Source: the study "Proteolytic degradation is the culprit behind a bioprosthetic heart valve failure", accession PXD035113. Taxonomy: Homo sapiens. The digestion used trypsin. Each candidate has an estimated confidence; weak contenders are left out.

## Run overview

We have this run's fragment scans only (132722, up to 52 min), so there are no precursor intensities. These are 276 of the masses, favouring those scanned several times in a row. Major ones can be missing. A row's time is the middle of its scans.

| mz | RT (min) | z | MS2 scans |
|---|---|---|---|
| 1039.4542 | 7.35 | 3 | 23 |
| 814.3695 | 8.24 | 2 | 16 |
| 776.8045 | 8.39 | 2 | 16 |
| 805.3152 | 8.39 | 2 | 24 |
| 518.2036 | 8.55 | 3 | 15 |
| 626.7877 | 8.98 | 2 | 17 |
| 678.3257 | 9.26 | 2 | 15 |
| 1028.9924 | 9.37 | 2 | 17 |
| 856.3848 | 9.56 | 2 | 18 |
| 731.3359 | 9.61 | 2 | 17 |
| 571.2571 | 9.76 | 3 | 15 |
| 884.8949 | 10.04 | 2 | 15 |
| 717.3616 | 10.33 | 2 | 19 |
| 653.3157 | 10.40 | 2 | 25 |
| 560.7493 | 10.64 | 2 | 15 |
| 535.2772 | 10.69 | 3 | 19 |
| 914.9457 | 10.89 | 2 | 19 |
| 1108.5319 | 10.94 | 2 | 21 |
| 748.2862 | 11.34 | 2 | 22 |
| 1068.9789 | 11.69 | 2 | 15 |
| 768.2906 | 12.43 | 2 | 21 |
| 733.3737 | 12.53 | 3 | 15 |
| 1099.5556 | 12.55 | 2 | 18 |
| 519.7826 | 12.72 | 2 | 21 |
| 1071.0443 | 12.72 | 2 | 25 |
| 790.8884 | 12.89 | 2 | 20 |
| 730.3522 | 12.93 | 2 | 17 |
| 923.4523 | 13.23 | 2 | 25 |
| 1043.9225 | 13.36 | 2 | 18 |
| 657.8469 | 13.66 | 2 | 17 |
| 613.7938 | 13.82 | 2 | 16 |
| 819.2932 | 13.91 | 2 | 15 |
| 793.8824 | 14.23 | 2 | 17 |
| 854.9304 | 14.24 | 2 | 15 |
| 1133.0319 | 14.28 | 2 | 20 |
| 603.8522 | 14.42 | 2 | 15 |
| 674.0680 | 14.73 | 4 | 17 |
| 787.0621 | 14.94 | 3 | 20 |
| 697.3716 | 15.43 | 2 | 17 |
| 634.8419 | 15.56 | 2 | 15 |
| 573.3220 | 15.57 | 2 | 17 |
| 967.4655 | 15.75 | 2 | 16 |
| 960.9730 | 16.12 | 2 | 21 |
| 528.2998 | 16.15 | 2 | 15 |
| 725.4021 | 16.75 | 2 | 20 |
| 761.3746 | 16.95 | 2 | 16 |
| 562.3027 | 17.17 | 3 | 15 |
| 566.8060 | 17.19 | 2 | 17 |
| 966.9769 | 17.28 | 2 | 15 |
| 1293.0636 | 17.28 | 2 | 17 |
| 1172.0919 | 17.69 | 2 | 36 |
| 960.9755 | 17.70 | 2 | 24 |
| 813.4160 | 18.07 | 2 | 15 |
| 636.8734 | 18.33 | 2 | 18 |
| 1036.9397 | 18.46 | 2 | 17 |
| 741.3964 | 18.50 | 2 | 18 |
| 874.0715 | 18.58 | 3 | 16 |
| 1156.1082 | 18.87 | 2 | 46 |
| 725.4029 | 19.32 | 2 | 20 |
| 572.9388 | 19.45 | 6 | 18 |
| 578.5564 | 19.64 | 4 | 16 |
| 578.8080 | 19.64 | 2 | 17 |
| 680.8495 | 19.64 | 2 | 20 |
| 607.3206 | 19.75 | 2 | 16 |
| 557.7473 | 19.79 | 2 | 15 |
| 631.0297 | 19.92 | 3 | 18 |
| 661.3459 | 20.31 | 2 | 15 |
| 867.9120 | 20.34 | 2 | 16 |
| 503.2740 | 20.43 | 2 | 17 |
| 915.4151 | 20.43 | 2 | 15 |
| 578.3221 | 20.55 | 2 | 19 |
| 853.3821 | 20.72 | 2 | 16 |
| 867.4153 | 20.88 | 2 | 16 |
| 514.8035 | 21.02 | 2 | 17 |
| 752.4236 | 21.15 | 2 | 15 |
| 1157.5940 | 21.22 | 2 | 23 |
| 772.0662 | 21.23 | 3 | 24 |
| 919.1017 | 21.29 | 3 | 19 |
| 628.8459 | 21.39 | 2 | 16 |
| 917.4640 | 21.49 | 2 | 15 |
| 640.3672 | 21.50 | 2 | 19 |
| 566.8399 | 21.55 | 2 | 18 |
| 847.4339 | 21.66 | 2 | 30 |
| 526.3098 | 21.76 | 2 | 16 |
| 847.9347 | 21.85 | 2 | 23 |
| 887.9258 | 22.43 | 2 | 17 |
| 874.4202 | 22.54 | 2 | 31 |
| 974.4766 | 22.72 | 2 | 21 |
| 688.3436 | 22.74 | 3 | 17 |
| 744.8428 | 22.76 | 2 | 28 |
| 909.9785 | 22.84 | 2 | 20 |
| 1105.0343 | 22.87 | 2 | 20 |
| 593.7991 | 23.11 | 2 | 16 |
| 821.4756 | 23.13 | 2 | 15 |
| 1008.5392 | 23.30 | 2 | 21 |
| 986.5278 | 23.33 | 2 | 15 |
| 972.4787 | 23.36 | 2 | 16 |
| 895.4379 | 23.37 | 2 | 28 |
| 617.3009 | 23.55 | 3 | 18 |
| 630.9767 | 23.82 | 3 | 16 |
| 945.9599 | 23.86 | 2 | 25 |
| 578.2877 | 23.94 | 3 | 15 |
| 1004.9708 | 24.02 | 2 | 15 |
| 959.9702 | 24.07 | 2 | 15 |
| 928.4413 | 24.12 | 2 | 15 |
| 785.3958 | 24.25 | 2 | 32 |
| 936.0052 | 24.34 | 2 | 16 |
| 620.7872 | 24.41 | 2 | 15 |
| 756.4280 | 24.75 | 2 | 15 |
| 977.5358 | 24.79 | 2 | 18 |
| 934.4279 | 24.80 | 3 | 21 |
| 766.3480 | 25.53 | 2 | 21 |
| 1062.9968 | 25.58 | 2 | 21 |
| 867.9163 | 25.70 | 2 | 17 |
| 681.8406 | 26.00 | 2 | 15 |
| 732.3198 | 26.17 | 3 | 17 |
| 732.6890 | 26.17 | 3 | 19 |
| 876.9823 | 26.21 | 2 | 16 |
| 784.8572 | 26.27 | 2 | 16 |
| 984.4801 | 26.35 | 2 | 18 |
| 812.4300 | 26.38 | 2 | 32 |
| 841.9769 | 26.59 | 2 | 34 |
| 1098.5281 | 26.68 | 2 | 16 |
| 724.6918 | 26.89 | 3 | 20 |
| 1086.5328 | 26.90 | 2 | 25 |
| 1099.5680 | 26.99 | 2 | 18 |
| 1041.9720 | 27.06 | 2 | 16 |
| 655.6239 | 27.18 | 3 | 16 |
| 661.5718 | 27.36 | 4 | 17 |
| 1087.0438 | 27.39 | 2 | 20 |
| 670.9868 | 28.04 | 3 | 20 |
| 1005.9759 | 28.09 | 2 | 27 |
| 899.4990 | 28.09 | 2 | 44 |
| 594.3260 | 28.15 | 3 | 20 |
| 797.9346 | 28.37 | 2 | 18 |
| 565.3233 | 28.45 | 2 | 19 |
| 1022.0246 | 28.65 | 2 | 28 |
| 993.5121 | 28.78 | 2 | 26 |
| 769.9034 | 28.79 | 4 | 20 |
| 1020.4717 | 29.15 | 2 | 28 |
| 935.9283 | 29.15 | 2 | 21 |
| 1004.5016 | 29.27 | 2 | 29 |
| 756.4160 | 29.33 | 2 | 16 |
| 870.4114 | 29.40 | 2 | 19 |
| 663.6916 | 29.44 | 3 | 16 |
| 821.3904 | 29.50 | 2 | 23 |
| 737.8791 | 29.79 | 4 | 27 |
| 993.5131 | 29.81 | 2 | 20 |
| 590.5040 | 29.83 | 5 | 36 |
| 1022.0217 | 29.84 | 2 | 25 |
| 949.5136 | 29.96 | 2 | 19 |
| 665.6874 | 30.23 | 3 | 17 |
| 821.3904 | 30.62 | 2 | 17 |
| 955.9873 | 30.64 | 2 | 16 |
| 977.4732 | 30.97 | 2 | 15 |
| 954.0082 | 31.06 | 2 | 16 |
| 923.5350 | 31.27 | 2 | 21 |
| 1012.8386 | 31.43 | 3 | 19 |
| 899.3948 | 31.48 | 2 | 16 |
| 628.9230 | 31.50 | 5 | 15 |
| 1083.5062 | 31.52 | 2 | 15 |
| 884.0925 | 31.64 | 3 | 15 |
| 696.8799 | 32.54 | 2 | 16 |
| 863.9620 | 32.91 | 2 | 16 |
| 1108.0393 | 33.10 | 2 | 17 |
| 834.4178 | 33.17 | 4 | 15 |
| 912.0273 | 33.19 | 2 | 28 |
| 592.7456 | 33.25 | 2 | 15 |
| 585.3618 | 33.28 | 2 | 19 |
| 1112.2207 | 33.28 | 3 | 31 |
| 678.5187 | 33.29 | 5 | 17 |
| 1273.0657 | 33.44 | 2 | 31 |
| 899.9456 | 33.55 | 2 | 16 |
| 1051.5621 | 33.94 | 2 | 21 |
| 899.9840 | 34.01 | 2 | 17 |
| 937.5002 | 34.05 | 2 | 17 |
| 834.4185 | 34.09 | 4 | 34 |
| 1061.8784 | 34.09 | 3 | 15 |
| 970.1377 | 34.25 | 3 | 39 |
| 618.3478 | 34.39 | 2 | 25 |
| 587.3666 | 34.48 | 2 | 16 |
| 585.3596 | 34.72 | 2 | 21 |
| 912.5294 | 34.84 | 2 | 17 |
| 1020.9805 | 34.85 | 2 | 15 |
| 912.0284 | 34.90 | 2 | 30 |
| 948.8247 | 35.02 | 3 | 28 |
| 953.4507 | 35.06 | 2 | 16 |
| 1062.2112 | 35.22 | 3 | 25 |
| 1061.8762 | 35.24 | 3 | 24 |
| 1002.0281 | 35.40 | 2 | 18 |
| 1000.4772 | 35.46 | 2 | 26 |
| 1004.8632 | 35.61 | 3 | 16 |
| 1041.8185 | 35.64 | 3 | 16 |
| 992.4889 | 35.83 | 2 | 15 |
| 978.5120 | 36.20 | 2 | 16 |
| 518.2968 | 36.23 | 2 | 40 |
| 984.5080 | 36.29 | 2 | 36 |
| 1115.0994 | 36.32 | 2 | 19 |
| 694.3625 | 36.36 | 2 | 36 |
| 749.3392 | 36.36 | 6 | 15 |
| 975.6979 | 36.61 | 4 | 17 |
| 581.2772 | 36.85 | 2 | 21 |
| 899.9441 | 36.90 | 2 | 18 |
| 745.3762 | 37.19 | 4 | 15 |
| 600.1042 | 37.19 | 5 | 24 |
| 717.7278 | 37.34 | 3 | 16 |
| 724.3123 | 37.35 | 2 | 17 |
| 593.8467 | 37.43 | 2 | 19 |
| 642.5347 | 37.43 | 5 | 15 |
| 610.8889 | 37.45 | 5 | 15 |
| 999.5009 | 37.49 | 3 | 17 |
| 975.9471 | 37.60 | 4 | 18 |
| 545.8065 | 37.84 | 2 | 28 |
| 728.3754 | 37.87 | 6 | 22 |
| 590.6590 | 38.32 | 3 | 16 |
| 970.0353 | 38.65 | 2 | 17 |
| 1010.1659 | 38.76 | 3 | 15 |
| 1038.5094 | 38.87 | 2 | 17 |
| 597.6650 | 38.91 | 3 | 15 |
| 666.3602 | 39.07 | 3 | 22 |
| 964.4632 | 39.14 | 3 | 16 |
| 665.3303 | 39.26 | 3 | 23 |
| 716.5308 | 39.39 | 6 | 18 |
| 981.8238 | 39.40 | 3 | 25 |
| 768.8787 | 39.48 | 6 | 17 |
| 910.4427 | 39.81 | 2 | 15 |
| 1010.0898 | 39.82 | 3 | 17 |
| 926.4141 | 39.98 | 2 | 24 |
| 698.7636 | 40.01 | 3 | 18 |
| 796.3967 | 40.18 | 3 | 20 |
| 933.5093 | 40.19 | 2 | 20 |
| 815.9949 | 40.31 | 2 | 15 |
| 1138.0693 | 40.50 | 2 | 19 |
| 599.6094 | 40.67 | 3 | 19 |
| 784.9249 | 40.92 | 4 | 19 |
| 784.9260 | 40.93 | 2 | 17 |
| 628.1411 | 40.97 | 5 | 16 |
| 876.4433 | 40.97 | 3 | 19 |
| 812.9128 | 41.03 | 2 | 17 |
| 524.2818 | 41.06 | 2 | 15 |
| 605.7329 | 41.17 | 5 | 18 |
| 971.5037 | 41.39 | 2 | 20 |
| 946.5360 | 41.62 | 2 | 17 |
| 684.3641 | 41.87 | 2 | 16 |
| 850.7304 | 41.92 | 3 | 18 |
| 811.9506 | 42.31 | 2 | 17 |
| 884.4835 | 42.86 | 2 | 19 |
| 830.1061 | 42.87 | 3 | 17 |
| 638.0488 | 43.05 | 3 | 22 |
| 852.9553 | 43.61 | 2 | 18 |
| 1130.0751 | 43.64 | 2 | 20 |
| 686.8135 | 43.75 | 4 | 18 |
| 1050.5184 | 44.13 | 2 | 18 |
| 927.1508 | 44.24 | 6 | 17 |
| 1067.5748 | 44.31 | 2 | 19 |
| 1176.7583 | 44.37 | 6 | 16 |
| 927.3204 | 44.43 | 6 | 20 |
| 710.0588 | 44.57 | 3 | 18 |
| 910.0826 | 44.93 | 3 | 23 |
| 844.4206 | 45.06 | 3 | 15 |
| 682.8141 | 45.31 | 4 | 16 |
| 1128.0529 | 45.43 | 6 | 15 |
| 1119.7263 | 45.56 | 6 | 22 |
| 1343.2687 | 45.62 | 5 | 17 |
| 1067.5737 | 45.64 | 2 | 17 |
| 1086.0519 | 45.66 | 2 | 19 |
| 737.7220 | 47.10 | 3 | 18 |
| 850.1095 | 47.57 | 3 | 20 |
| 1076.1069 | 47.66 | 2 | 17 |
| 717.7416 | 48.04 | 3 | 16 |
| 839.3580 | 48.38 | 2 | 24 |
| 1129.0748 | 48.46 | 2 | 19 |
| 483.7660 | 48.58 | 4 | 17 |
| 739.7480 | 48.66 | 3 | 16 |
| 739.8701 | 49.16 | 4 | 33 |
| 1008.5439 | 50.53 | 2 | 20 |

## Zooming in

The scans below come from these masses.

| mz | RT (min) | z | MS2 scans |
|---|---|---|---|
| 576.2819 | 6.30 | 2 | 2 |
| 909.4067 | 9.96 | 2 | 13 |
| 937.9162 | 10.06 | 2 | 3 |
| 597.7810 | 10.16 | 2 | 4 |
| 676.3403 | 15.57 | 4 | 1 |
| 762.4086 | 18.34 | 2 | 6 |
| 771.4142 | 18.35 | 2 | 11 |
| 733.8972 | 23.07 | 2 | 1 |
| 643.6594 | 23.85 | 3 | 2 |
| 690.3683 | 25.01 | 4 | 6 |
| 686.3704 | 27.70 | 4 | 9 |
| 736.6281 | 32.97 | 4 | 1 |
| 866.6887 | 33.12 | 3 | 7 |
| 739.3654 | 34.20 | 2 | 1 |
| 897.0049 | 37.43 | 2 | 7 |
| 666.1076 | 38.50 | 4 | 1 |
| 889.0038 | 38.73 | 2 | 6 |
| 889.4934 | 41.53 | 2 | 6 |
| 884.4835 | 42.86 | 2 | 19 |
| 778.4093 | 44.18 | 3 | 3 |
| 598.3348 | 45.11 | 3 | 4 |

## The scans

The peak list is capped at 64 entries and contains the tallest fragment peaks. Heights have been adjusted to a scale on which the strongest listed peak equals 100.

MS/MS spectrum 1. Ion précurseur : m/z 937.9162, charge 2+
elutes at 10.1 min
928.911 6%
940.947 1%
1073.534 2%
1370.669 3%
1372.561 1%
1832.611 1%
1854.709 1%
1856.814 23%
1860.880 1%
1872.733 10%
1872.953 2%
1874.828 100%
Fragment matches:
y_9	1073.53
y_12	1370.67
prec-H2O(2+)	928.91
prec	1874.83
Candidates:
1) [+57.0215]-EGTC[+57.0215]PEAPTDEC[+57.0215]KPVK (30%)
2) E[+57.0215]GTC[+57.0215]PEAPTDEC[+57.0215]KPVK (5%)
3) none of these (65%)
The fragments leave the site open.

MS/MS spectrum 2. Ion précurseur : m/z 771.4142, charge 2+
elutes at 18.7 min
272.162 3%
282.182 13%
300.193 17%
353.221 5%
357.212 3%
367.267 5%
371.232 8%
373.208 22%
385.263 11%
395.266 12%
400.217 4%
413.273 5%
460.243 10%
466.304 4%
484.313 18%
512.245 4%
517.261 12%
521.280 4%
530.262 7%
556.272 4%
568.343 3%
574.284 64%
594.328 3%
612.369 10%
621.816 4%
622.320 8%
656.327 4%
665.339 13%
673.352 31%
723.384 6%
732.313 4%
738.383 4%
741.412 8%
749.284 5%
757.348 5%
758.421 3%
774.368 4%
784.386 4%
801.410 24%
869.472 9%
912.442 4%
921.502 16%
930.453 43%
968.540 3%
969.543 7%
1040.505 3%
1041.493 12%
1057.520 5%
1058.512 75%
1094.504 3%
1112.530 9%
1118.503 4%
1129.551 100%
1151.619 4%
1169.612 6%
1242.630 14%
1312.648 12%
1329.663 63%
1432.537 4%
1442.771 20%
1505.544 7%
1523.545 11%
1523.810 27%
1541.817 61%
Fragment matches:
y_3	373.21
y_4	460.24
y_5	517.26
y_6	574.28
y_7	673.35
y_8	801.41
y_9	930.45
y_10	1058.51
y_11	1129.55
y_12	1242.63
y_12(2+)	621.82
y_13	1329.66
y_13(2+)	665.34
b_3	300.19
b_4	413.27
b_5	484.31
b_6	612.37
b_7	741.41
b_8	869.47
b_9	968.54
b_12	1169.61
y_6-H2O	556.27
y_7-NH3	656.33
y_8-NH3	784.39
y_9-H2O	912.44
y_10-H2O	1040.51
y_10-NH3	1041.49
y_11-NH3	1112.53
y_13-NH3	1312.65
b_3-H2O	282.18
b_4-H2O	395.27
b_5-H2O	466.30
prec	1541.82
internal SLA	272.16
internal SLAQ	400.22
Candidates:
1) VLSLAQEQVGGSPEK (99%)

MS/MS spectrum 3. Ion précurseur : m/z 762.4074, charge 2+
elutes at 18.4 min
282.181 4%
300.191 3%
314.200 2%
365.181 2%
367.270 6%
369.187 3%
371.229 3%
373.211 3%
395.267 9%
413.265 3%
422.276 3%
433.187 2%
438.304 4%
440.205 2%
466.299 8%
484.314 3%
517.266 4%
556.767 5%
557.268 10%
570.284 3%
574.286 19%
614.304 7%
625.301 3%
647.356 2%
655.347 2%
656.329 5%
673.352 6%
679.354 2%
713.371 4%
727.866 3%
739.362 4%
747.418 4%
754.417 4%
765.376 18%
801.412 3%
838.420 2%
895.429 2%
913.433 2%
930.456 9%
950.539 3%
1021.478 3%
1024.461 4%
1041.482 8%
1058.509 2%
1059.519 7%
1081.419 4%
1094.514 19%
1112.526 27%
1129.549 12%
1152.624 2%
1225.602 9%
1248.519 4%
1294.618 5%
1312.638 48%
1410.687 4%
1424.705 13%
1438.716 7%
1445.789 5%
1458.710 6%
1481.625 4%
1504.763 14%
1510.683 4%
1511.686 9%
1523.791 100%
Compared with scan 2, this peptide measures about 18.01 Da lighter. Recurring here: scan 2's y_3, y_5, y_6, y_7, y_8, y_9, y_10 and y_11. Shifted by that mass, divided by the ion's charge: that scan's b_3 to 282.18, b_4 to 395.27, b_5 to 466.30, b_9 to 950.54, y_13(2+) to 656.33.
Fragment matches:
y_3	373.21
y_5	517.27
y_6	574.29
y_7	673.35
y_8	801.41
y_9	930.46
y_10	1058.51
y_11	1129.55
y_13(2+)	656.33
b_3	282.18
b_4	395.27
b_5	466.30
b_9	950.54
y_7-H2O	655.35
y_9-NH3	913.43
y_10-NH3	1041.48
y_11-NH3	1112.53
y_11-NH3(2+)	556.77
y_12-NH3	1225.60
y_13-NH3	1294.62
a_4	367.27
Candidates:
1) VLS[-18.0106]LAQEQVGGSPEK (80%)
2) none of these (20%)

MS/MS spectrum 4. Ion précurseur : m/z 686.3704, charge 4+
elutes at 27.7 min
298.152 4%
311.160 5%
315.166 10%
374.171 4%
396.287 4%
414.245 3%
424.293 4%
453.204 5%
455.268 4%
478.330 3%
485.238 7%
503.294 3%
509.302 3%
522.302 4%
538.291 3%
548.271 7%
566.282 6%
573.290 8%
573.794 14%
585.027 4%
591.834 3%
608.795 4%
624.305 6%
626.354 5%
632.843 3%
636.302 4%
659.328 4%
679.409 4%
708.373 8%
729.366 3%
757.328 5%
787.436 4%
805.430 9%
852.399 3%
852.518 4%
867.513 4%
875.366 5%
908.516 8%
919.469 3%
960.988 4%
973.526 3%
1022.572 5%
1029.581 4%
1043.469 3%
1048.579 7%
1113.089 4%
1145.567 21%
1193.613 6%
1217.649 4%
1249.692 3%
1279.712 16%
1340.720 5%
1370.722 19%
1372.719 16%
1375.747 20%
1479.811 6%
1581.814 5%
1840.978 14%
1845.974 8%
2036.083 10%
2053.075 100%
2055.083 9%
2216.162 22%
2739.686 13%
Fragment matches:
y_6	708.37
y_7	805.43
y_8	919.47
y_10	1145.57
y_10(2+)	573.29
y_12	1372.72
y_17	1840.98
y_19	2053.08
y_20	2216.16
b_7	787.44
b_13	1370.72
y_19-NH3	2036.08
b_5-H2O	509.30
b_18-NH3(2+)	960.99
internal NSL	315.17
internal PVKV	424.29
internal PDGSK	485.24
Candidates:
1) LVNSLYPDGSKPVKVPENPPSMVFK (90%)

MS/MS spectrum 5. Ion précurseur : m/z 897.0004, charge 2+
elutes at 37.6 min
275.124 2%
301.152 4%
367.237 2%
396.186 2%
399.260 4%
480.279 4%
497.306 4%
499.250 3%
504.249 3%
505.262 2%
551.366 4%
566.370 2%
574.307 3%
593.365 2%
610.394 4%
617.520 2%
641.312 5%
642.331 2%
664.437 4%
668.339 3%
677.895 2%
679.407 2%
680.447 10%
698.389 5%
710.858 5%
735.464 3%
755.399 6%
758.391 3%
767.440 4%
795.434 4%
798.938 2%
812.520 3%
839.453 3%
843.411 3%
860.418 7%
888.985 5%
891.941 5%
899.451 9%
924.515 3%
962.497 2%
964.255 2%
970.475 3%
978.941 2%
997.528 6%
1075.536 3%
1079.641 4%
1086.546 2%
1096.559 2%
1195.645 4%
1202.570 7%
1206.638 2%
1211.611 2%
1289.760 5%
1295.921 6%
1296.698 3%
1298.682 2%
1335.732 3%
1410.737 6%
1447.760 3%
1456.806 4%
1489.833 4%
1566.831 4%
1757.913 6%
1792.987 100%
Fragment matches:
y_4	504.25
y_5	641.31
y_8	924.52
y_11	1296.70
y_12(2+)	698.39
y_13(2+)	755.40
y_14	1566.83
b_5	497.31
b_6	610.39
b_12	1289.76
b_14(2+)	795.43
b_5-NH3	480.28
b_6-NH3	593.37
prec	1792.99
Candidates:
1) LLGNVLVC[+57.0215]VLAHH[+15.9949]FGK (45%)
2) none of these (55%)

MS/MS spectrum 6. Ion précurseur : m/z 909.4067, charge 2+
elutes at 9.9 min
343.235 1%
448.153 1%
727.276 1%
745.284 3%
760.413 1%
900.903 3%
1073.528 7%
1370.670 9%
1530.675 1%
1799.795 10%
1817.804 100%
Fragment matches:
y_3	343.24
y_6	760.41
y_9	1073.53
y_12	1370.67
y_13	1530.68
b_4	448.15
b_7	745.28
b_7-H2O	727.28
prec-NH3(2+)	900.90
prec	1817.80
Candidates:
1) EGTC[+57.0215]PEAPTDEC[+57.0215]KPVK (90%)

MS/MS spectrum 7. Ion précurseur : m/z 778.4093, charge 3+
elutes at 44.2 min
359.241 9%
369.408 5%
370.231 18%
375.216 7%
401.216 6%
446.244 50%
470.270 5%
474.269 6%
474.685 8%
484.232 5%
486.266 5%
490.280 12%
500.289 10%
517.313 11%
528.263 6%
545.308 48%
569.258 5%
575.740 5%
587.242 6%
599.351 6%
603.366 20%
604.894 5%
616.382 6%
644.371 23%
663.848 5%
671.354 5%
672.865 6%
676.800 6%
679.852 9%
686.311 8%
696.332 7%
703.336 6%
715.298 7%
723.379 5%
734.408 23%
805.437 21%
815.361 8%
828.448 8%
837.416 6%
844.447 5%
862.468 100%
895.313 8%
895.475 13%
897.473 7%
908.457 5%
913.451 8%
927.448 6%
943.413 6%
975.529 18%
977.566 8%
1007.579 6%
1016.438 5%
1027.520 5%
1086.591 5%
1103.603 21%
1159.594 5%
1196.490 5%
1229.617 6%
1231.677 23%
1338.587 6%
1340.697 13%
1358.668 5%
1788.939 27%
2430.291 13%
Fragment matches:
y_3	359.24
y_4	490.28
y_5	603.37
y_6	734.41
y_7	805.44
y_8	862.47
y_9	975.53
y_10	1103.60
y_12	1231.68
y_18	1788.94
b_5	446.24
b_6	545.31
b_7	644.37
b_13	1159.59
b_15	1358.67
y_10-NH3	1086.59
a_6	517.31
a_7	616.38
Candidates:
1) GFVAAVVN[+0.9840]GSAQGAQIGAMLMAIR (90%)
2) GFVAAVVNGSAQ[+0.9840]GAQIGAMLMAIR (10%)
The fragments leave the site open.

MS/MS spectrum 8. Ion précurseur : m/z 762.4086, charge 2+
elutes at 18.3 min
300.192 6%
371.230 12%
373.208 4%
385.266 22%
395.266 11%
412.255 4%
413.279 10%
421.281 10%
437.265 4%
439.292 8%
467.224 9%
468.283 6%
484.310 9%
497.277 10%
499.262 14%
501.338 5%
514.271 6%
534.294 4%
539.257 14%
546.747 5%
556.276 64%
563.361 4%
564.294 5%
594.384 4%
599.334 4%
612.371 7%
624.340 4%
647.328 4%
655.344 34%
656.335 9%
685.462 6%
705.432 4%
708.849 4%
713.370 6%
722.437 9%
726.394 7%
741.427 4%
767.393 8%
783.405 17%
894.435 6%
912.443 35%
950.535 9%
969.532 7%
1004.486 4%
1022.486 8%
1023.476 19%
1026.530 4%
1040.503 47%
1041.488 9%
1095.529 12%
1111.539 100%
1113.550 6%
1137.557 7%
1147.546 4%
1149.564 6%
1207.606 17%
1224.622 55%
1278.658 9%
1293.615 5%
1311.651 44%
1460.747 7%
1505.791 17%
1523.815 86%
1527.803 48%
Compared with scan 2, the neutral mass is about 18.01 Da lighter. Recurring here: that scan's b_3, b_4, b_5, b_6, b_7 and y_3. Moved by the same mass: scan 2's y_6 to 556.28, y_7 to 655.34, y_8 to 783.41, y_9 to 912.44, y_10 to 1040.50.
Fragment matches:
y_3	373.21
y_6	556.28
y_7	655.34
y_8	783.41
y_9	912.44
y_10	1040.50
y_11	1111.54
y_12	1224.62
y_13	1311.65
y_13(2+)	656.34
b_3	300.19
b_4	413.28
b_5	484.31
b_6	612.37
b_7	741.43
y_9-H2O	894.44
y_10-H2O	1022.49
y_10-NH3	1023.48
y_12-NH3	1207.61
y_13-H2O(2+)	647.33
b_4-H2O	395.27
b_9-H2O	950.54
prec	1523.82
Candidates:
1) VLSLAQEQVGGS[-18.0106]PEK (85%)
2) none of these (15%)

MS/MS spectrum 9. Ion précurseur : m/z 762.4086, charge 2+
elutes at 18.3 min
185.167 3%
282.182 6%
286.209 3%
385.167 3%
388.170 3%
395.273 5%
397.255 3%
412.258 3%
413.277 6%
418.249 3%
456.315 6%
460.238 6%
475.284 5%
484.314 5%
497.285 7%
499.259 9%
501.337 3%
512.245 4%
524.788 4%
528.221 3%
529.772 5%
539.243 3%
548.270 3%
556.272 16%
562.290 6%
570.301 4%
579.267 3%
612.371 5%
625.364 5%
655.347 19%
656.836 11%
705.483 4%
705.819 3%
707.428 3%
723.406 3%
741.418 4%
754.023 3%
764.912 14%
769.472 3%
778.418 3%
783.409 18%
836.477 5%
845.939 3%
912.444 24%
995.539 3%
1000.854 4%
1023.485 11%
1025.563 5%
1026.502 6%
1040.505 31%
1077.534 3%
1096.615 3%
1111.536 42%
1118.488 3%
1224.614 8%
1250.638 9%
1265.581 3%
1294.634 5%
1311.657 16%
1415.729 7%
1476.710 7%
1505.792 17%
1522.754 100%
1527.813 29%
Fragment matches:
y_5	499.26
y_6	556.27
y_7	655.35
y_8	783.41
y_9	912.44
y_10	1040.51
y_11	1111.54
y_12	1224.61
y_13	1311.66
b_4	413.28
b_5	484.31
b_6	612.37
b_7	741.42
b_10	1025.56
y_6-NH3	539.24
y_10-NH3	1023.49
y_10-NH3(2+)	512.25
y_13-NH3	1294.63
b_3-H2O	282.18
b_4-H2O	395.27
b_7-H2O	723.41
a_2	185.17
Candidates:
1) VLSLAQEQVGGS[-18.0106]PEK (45%)
2) VLSLAQEQVGGSPE[-18.0106]K (35%)
3) none of these (20%)
The fragments leave the site open.

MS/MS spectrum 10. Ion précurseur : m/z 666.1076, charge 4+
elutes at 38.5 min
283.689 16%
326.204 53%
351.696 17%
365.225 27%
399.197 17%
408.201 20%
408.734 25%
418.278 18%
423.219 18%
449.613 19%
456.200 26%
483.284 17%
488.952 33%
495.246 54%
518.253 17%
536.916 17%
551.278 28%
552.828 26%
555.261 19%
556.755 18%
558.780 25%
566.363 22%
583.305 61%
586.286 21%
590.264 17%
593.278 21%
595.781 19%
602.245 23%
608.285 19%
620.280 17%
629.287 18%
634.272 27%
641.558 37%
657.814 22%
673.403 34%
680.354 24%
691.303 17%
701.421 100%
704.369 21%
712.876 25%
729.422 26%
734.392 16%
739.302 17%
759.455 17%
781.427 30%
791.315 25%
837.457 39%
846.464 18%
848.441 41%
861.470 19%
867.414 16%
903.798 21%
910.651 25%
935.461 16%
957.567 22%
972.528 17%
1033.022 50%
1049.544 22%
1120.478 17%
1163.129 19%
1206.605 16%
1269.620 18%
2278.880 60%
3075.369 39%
Fragment matches:
y_7	701.42
y_10	957.57
y_11(2+)	552.83
y_13(2+)	673.40
y_15(2+)	781.43
b_5	583.31
Candidates:
1) PIKEDFLEQSEQLFGAKPVSLTGK (75%)
2) none of these (25%)

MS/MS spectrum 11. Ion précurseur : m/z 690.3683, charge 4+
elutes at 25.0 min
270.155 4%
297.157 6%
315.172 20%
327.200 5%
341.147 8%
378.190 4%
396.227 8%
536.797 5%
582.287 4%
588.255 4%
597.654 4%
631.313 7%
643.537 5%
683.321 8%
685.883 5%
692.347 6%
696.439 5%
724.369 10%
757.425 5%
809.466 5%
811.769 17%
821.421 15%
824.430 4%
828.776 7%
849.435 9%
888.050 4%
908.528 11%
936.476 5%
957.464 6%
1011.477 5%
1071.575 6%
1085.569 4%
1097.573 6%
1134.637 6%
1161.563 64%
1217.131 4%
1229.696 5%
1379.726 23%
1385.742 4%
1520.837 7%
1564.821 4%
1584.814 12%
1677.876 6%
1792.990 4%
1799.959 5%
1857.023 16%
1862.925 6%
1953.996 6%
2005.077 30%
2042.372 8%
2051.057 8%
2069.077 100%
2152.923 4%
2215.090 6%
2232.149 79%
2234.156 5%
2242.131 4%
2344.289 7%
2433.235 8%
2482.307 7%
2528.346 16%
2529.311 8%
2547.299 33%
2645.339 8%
Relative to scan 4, the neutral mass is about 15.99 Da heavier. Shifted by that mass: scan 4's y_6 to 724.37, y_7 to 821.42, y_10 to 1161.56, y_19 to 2069.08, y_20 to 2232.15.
Fragment matches:
y_6	724.37
y_7	821.42
y_10	1161.56
y_14	1584.81
y_16	1799.96
y_17	1857.02
y_19	2069.08
y_20	2232.15
y_23(3+)	849.44
y_24	2645.34
b_3	327.20
b_13(2+)	685.88
y_7-CH4SO	757.43
y_14-CH4SO	1520.84
y_17-CH4SO	1792.99
y_18-H2O	1954.00
y_19-CH4SO	2005.08
y_19-H2O	2051.06
y_20-NH3	2215.09
y_23-CH4SO	2482.31
y_23-NH3	2529.31
b_4-H2O	396.23
prec(2+)	1379.73
internal PEN	341.15
internal PDGSKP	582.29
Candidates:
1) LVNSLYPDGSKPVKVPENPPSM[+15.9949]VFK (99%)

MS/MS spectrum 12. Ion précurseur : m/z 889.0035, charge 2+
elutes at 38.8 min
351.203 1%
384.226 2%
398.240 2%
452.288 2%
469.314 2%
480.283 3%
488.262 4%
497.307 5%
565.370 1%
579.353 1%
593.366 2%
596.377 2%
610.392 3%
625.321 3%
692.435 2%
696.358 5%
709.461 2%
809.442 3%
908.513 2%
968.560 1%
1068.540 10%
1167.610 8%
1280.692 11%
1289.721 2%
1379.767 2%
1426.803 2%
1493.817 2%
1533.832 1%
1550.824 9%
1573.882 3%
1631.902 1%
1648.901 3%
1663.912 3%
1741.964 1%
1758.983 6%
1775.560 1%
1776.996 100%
Fragment matches:
y_3	351.20
y_4	488.26
y_5	625.32
y_6	696.36
y_7	809.44
y_8	908.51
y_9	1068.54
y_10	1167.61
y_11	1280.69
y_12	1379.77
y_13	1493.82
y_14	1550.82
y_15	1663.91
b_4	398.24
b_5	497.31
b_6	610.39
b_7	709.46
b_9	968.56
b_13	1426.80
b_14	1573.88
b_5-NH3	480.28
b_6-NH3	593.37
b_7-NH3	692.44
a_5	469.31
prec	1777.00
internal LGNV	384.23
Candidates:
1) LLGNVLVC[+57.0215]VLAHHFGK (99%)

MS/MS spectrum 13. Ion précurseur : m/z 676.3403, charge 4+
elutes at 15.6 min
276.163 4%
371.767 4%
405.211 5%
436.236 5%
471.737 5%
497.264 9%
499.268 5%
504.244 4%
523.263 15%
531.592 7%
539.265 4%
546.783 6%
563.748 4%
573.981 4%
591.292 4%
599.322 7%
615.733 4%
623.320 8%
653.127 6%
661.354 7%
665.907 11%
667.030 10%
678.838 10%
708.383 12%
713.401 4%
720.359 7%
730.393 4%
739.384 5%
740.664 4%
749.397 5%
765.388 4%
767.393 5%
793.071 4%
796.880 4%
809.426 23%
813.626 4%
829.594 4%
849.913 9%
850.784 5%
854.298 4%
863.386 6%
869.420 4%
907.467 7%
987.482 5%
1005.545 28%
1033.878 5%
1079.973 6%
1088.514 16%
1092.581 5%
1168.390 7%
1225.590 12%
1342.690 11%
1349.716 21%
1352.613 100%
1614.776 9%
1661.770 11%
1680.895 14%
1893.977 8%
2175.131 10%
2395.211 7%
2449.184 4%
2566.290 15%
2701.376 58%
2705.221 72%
Fragment matches:
y_3	436.24
y_4	523.26
y_5	708.38
y_6	809.43
y_6(2+)	405.21
y_8	1005.55
y_9	1092.58
y_9(2+)	546.78
y_12	1349.72
y_13(2+)	739.38
b_5	599.32
b_8	987.48
b_9	1088.51
b_10	1225.59
y_13-H2O(2+)	730.39
b_14-H2O(2+)	796.88
Candidates:
1) HKVYAC[+57.0215]EVTHQGLSSPVTK[+57.0215]SFNR (90%)

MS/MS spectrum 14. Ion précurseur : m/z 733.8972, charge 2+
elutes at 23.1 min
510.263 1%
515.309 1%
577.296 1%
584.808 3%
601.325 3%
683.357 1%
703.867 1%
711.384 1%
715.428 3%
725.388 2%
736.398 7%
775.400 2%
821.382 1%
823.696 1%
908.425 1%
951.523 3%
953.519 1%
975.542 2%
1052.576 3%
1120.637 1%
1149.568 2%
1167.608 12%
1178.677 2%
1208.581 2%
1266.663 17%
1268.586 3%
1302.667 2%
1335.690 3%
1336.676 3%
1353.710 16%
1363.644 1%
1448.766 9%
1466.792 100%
Fragment matches:
y_6	736.40
y_8	951.52
y_9	1052.58
y_10	1167.61
y_11	1266.66
y_12	1353.71
y_10-H2O	1149.57
y_12-H2O	1335.69
y_12-NH3	1336.68
b_12-H2O	1302.67
prec-NH3(2+)	725.39
prec	1466.79
Candidates:
1) ISVDTSKNQFSLK (99%)

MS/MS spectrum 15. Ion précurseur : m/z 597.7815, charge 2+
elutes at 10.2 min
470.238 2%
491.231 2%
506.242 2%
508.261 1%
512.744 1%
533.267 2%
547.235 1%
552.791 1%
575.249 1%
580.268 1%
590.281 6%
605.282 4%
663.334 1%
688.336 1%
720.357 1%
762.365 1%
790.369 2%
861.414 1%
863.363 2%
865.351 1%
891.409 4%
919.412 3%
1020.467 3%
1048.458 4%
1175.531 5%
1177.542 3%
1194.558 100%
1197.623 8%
Fragment matches:
y_4	533.27
y_5	590.28
y_7	861.41
b_4	605.28
b_6	790.37
b_7	919.41
b_8	1048.46
a_8	1020.47
prec	1194.56
Candidates:
1) WFRN[+0.9840]GQEEK (90%)

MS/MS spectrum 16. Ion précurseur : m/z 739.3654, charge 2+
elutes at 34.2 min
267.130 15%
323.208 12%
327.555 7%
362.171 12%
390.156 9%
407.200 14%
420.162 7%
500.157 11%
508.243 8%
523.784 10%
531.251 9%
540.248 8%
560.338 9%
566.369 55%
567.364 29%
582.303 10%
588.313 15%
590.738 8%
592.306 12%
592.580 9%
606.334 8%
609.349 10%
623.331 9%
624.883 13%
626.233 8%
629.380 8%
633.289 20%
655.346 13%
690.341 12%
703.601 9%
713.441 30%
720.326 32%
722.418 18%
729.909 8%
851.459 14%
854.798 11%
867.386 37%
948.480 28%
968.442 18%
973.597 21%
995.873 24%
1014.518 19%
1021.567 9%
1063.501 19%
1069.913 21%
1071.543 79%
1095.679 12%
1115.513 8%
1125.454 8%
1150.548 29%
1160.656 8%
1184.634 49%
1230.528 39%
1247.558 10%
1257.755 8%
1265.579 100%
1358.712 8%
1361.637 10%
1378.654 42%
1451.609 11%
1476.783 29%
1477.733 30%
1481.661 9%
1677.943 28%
Fragment matches:
y_8	948.48
y_9	1063.50
y_10	1150.55
y_11	1265.58
y_11(2+)	633.29
y_12	1378.65
b_9	968.44
y_11-H2O	1247.56
y_12-NH3	1361.64
prec	1477.73
Candidates:
1) VLDSDGSFFLYSK (99%)

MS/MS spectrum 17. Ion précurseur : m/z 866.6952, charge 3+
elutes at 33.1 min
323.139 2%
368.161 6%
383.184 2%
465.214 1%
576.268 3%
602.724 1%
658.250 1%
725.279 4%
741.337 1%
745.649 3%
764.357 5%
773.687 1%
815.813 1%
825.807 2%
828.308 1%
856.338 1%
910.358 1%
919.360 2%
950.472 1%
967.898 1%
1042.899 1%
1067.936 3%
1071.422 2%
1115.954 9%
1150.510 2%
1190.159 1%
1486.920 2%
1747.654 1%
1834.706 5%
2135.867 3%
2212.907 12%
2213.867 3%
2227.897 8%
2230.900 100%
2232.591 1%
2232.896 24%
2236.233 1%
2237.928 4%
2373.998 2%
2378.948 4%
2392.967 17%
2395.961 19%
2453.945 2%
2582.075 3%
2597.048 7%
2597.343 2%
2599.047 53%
Fragment matches:
y_6	764.36
y_10	1150.51
y_19	2230.90
y_19(2+)	1115.95
b_3	368.16
b_4	465.21
b_16	1834.71
y_19-H2O	2212.91
y_19-NH3	2213.87
Candidates:
1) GFYPSDISVEWESNGQPENNYK and a calcium ion in place of two protons (+37.947 Da), position not fixed by the fragments (40%)
2) none of these (60%)

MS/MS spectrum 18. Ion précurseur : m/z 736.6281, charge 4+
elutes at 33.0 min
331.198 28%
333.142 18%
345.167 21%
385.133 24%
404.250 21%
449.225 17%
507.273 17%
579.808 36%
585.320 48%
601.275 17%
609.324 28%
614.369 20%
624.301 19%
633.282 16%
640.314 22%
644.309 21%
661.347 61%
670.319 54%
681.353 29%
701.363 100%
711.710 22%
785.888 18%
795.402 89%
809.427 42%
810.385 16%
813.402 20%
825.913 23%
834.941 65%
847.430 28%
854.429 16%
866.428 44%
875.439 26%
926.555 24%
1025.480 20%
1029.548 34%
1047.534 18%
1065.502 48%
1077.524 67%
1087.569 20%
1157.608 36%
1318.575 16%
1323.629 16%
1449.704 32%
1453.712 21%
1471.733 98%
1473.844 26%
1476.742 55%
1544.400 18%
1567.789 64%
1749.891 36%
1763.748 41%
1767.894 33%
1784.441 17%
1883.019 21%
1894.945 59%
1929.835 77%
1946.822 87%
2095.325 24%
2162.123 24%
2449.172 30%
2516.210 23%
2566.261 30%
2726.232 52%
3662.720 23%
Fragment matches:
y_3	331.20
y_6	701.36
y_9	1047.53
b_10	1029.55
b_11	1157.61
y_16-H2O	1767.89
Candidates:
1) SVLRPSQFGGQPC[+57.0215]TAPLVAFQPC[+57.0215]IPSK as its M+1 isotope (45%)
2) none of these (55%)

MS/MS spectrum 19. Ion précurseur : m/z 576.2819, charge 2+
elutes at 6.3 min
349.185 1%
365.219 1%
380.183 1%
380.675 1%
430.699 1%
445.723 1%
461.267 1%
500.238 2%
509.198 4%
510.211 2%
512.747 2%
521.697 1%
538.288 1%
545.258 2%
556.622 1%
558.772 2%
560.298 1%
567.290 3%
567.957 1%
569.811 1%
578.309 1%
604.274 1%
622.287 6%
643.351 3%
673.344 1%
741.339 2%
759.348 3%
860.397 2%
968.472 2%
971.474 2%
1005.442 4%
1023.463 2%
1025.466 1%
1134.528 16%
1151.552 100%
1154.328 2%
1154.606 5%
Fragment matches:
y_4	509.20
y_5	622.29
y_6	759.35
y_6(2+)	380.18
y_7	860.40
y_7(2+)	430.70
y_8	1023.46
b_5	643.35
b_8	1005.44
y_5-H2O	604.27
y_6-H2O	741.34
a_3	365.22
prec	1151.55
Candidates:
1) KYTHLSC[+57.0215]DK (99%)

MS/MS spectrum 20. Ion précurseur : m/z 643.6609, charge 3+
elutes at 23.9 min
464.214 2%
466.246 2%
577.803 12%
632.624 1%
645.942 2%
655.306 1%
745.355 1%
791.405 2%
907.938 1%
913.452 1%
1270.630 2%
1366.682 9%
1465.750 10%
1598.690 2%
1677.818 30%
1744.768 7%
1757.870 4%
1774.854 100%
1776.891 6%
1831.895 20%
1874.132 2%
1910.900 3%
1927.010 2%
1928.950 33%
Fragment matches:
y_9(2+)	577.80
y_11	1366.68
y_12	1465.75
y_14	1677.82
y_15	1774.85
y_16	1831.90
b_5	464.21
y_15-NH3	1757.87
y_16-NH3(2+)	907.94
prec	1928.95
Candidates:
1) PGPPDVPDHAAYHPFRR (85%)
2) none of these (15%)

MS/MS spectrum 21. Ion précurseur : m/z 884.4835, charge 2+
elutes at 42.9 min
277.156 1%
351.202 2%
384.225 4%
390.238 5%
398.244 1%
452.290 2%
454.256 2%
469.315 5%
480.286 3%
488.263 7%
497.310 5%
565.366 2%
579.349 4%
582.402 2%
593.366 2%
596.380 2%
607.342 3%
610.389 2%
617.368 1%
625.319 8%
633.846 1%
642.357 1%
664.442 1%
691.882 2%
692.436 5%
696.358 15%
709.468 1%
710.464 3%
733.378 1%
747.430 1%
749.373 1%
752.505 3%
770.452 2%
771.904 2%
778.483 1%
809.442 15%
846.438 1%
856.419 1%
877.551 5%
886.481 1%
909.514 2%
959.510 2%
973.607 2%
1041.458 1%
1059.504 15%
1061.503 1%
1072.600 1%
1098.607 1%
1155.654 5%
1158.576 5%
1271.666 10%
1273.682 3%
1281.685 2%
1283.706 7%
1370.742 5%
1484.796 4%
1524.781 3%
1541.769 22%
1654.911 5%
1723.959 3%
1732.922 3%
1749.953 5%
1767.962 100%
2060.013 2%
Compared with scan 12, this peptide measures about 9.04 Da lighter. Shared peaks include that scan's b_5, b_6, b_7, y_3, y_4, y_5, y_6 and y_7. Moved by the same mass: that scan's b_9 to 959.51, y_9 to 1059.50, y_10 to 1158.58, y_11 to 1271.67, y_12 to 1370.74.
Fragment matches:
y_3	351.20
y_4	488.26
y_5	625.32
y_6	696.36
y_7	809.44
y_9	1059.50
y_10	1158.58
y_11	1271.67
y_12	1370.74
y_13	1484.80
y_14	1541.77
b_4	398.24
b_5	497.31
b_6	610.39
b_7	709.47
b_9	959.51
b_10	1072.60
y_14-NH3	1524.78
b_5-NH3	480.29
b_6-NH3	593.37
b_7-NH3	692.44
a_5	469.32
a_6	582.40
prec	1767.96
internal LGNV	384.23
Candidates:
1) LLGNVLVC[+47.9847]VLAHHFGK (90%)

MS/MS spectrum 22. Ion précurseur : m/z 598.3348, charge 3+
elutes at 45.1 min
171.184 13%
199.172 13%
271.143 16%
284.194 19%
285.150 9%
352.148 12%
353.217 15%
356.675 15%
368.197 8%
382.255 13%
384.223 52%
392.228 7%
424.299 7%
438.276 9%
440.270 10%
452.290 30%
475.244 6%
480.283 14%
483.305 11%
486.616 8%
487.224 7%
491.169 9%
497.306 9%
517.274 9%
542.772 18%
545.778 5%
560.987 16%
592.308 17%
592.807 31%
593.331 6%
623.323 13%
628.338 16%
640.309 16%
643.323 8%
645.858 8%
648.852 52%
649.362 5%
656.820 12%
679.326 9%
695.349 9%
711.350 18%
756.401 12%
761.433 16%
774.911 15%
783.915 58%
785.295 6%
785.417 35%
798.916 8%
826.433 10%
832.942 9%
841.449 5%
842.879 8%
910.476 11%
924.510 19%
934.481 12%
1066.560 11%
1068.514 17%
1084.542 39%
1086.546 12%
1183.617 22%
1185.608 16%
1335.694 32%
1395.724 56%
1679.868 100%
Fragment matches: none
Candidates: none found

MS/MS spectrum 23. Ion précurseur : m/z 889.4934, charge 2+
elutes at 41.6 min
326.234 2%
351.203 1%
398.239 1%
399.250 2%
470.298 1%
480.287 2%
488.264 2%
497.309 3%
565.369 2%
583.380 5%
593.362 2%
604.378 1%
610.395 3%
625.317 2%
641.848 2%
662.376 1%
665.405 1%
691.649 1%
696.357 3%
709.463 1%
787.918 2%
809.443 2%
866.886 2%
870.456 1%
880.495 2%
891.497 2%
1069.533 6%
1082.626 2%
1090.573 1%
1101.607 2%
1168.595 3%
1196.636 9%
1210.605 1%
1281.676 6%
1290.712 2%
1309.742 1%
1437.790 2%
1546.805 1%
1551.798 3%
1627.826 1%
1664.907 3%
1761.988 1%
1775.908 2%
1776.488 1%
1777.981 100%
Fragment matches: none
Candidates: no confident match

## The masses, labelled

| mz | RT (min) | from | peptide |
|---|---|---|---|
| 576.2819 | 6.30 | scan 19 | KYTHLSC[+57.0215]DK |
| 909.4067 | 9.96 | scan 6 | EGTC[+57.0215]PEAPTDEC[+57.0215]KPVK |
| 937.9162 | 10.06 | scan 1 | [+57.0215]-EGTC[+57.0215]PEAPTDEC[+57.0215]KPVK (only a guess) |
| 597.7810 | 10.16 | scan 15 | WFRN[+0.9840]GQEEK |
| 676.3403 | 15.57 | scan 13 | HKVYAC[+57.0215]EVTHQGLSSPVTK[+57.0215]SFNR |
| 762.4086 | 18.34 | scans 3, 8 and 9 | VLSLAQEQVGGS[-18.0106]PEK |
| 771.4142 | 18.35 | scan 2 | VLSLAQEQVGGSPEK |
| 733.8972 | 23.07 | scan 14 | ISVDTSKNQFSLK |
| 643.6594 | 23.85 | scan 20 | PGPPDVPDHAAYHPFRR |
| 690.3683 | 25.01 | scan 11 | LVNSLYPDGSKPVKVPENPPSM[+15.9949]VFK |
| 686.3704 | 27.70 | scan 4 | LVNSLYPDGSKPVKVPENPPSMVFK |
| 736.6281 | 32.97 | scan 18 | SVLRPSQFGGQPC[+57.0215]TAPLVAFQPC[+57.0215]IPSK as its M+1 isotope (only a guess) |
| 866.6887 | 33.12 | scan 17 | GFYPSDISVEWESNGQPENNYK plus a calcium ion in place of two protons (+37.947 Da), site not determined (only a guess) |
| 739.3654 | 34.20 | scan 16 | VLDSDGSFFLYSK |
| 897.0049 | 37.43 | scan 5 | LLGNVLVC[+57.0215]VLAHH[+15.9949]FGK (only a guess) |
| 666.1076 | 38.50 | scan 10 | PIKEDFLEQSEQLFGAKPVSLTGK (uncertain) |
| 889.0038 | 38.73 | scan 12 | LLGNVLVC[+57.0215]VLAHHFGK |
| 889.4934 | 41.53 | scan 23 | unlabelled |
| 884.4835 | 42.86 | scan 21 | LLGNVLVC[+47.9847]VLAHHFGK |
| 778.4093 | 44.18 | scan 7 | GFVAAVVN[+0.9840]GSAQGAQIGAMLMAIR (site uncertain) |
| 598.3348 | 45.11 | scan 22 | unlabelled |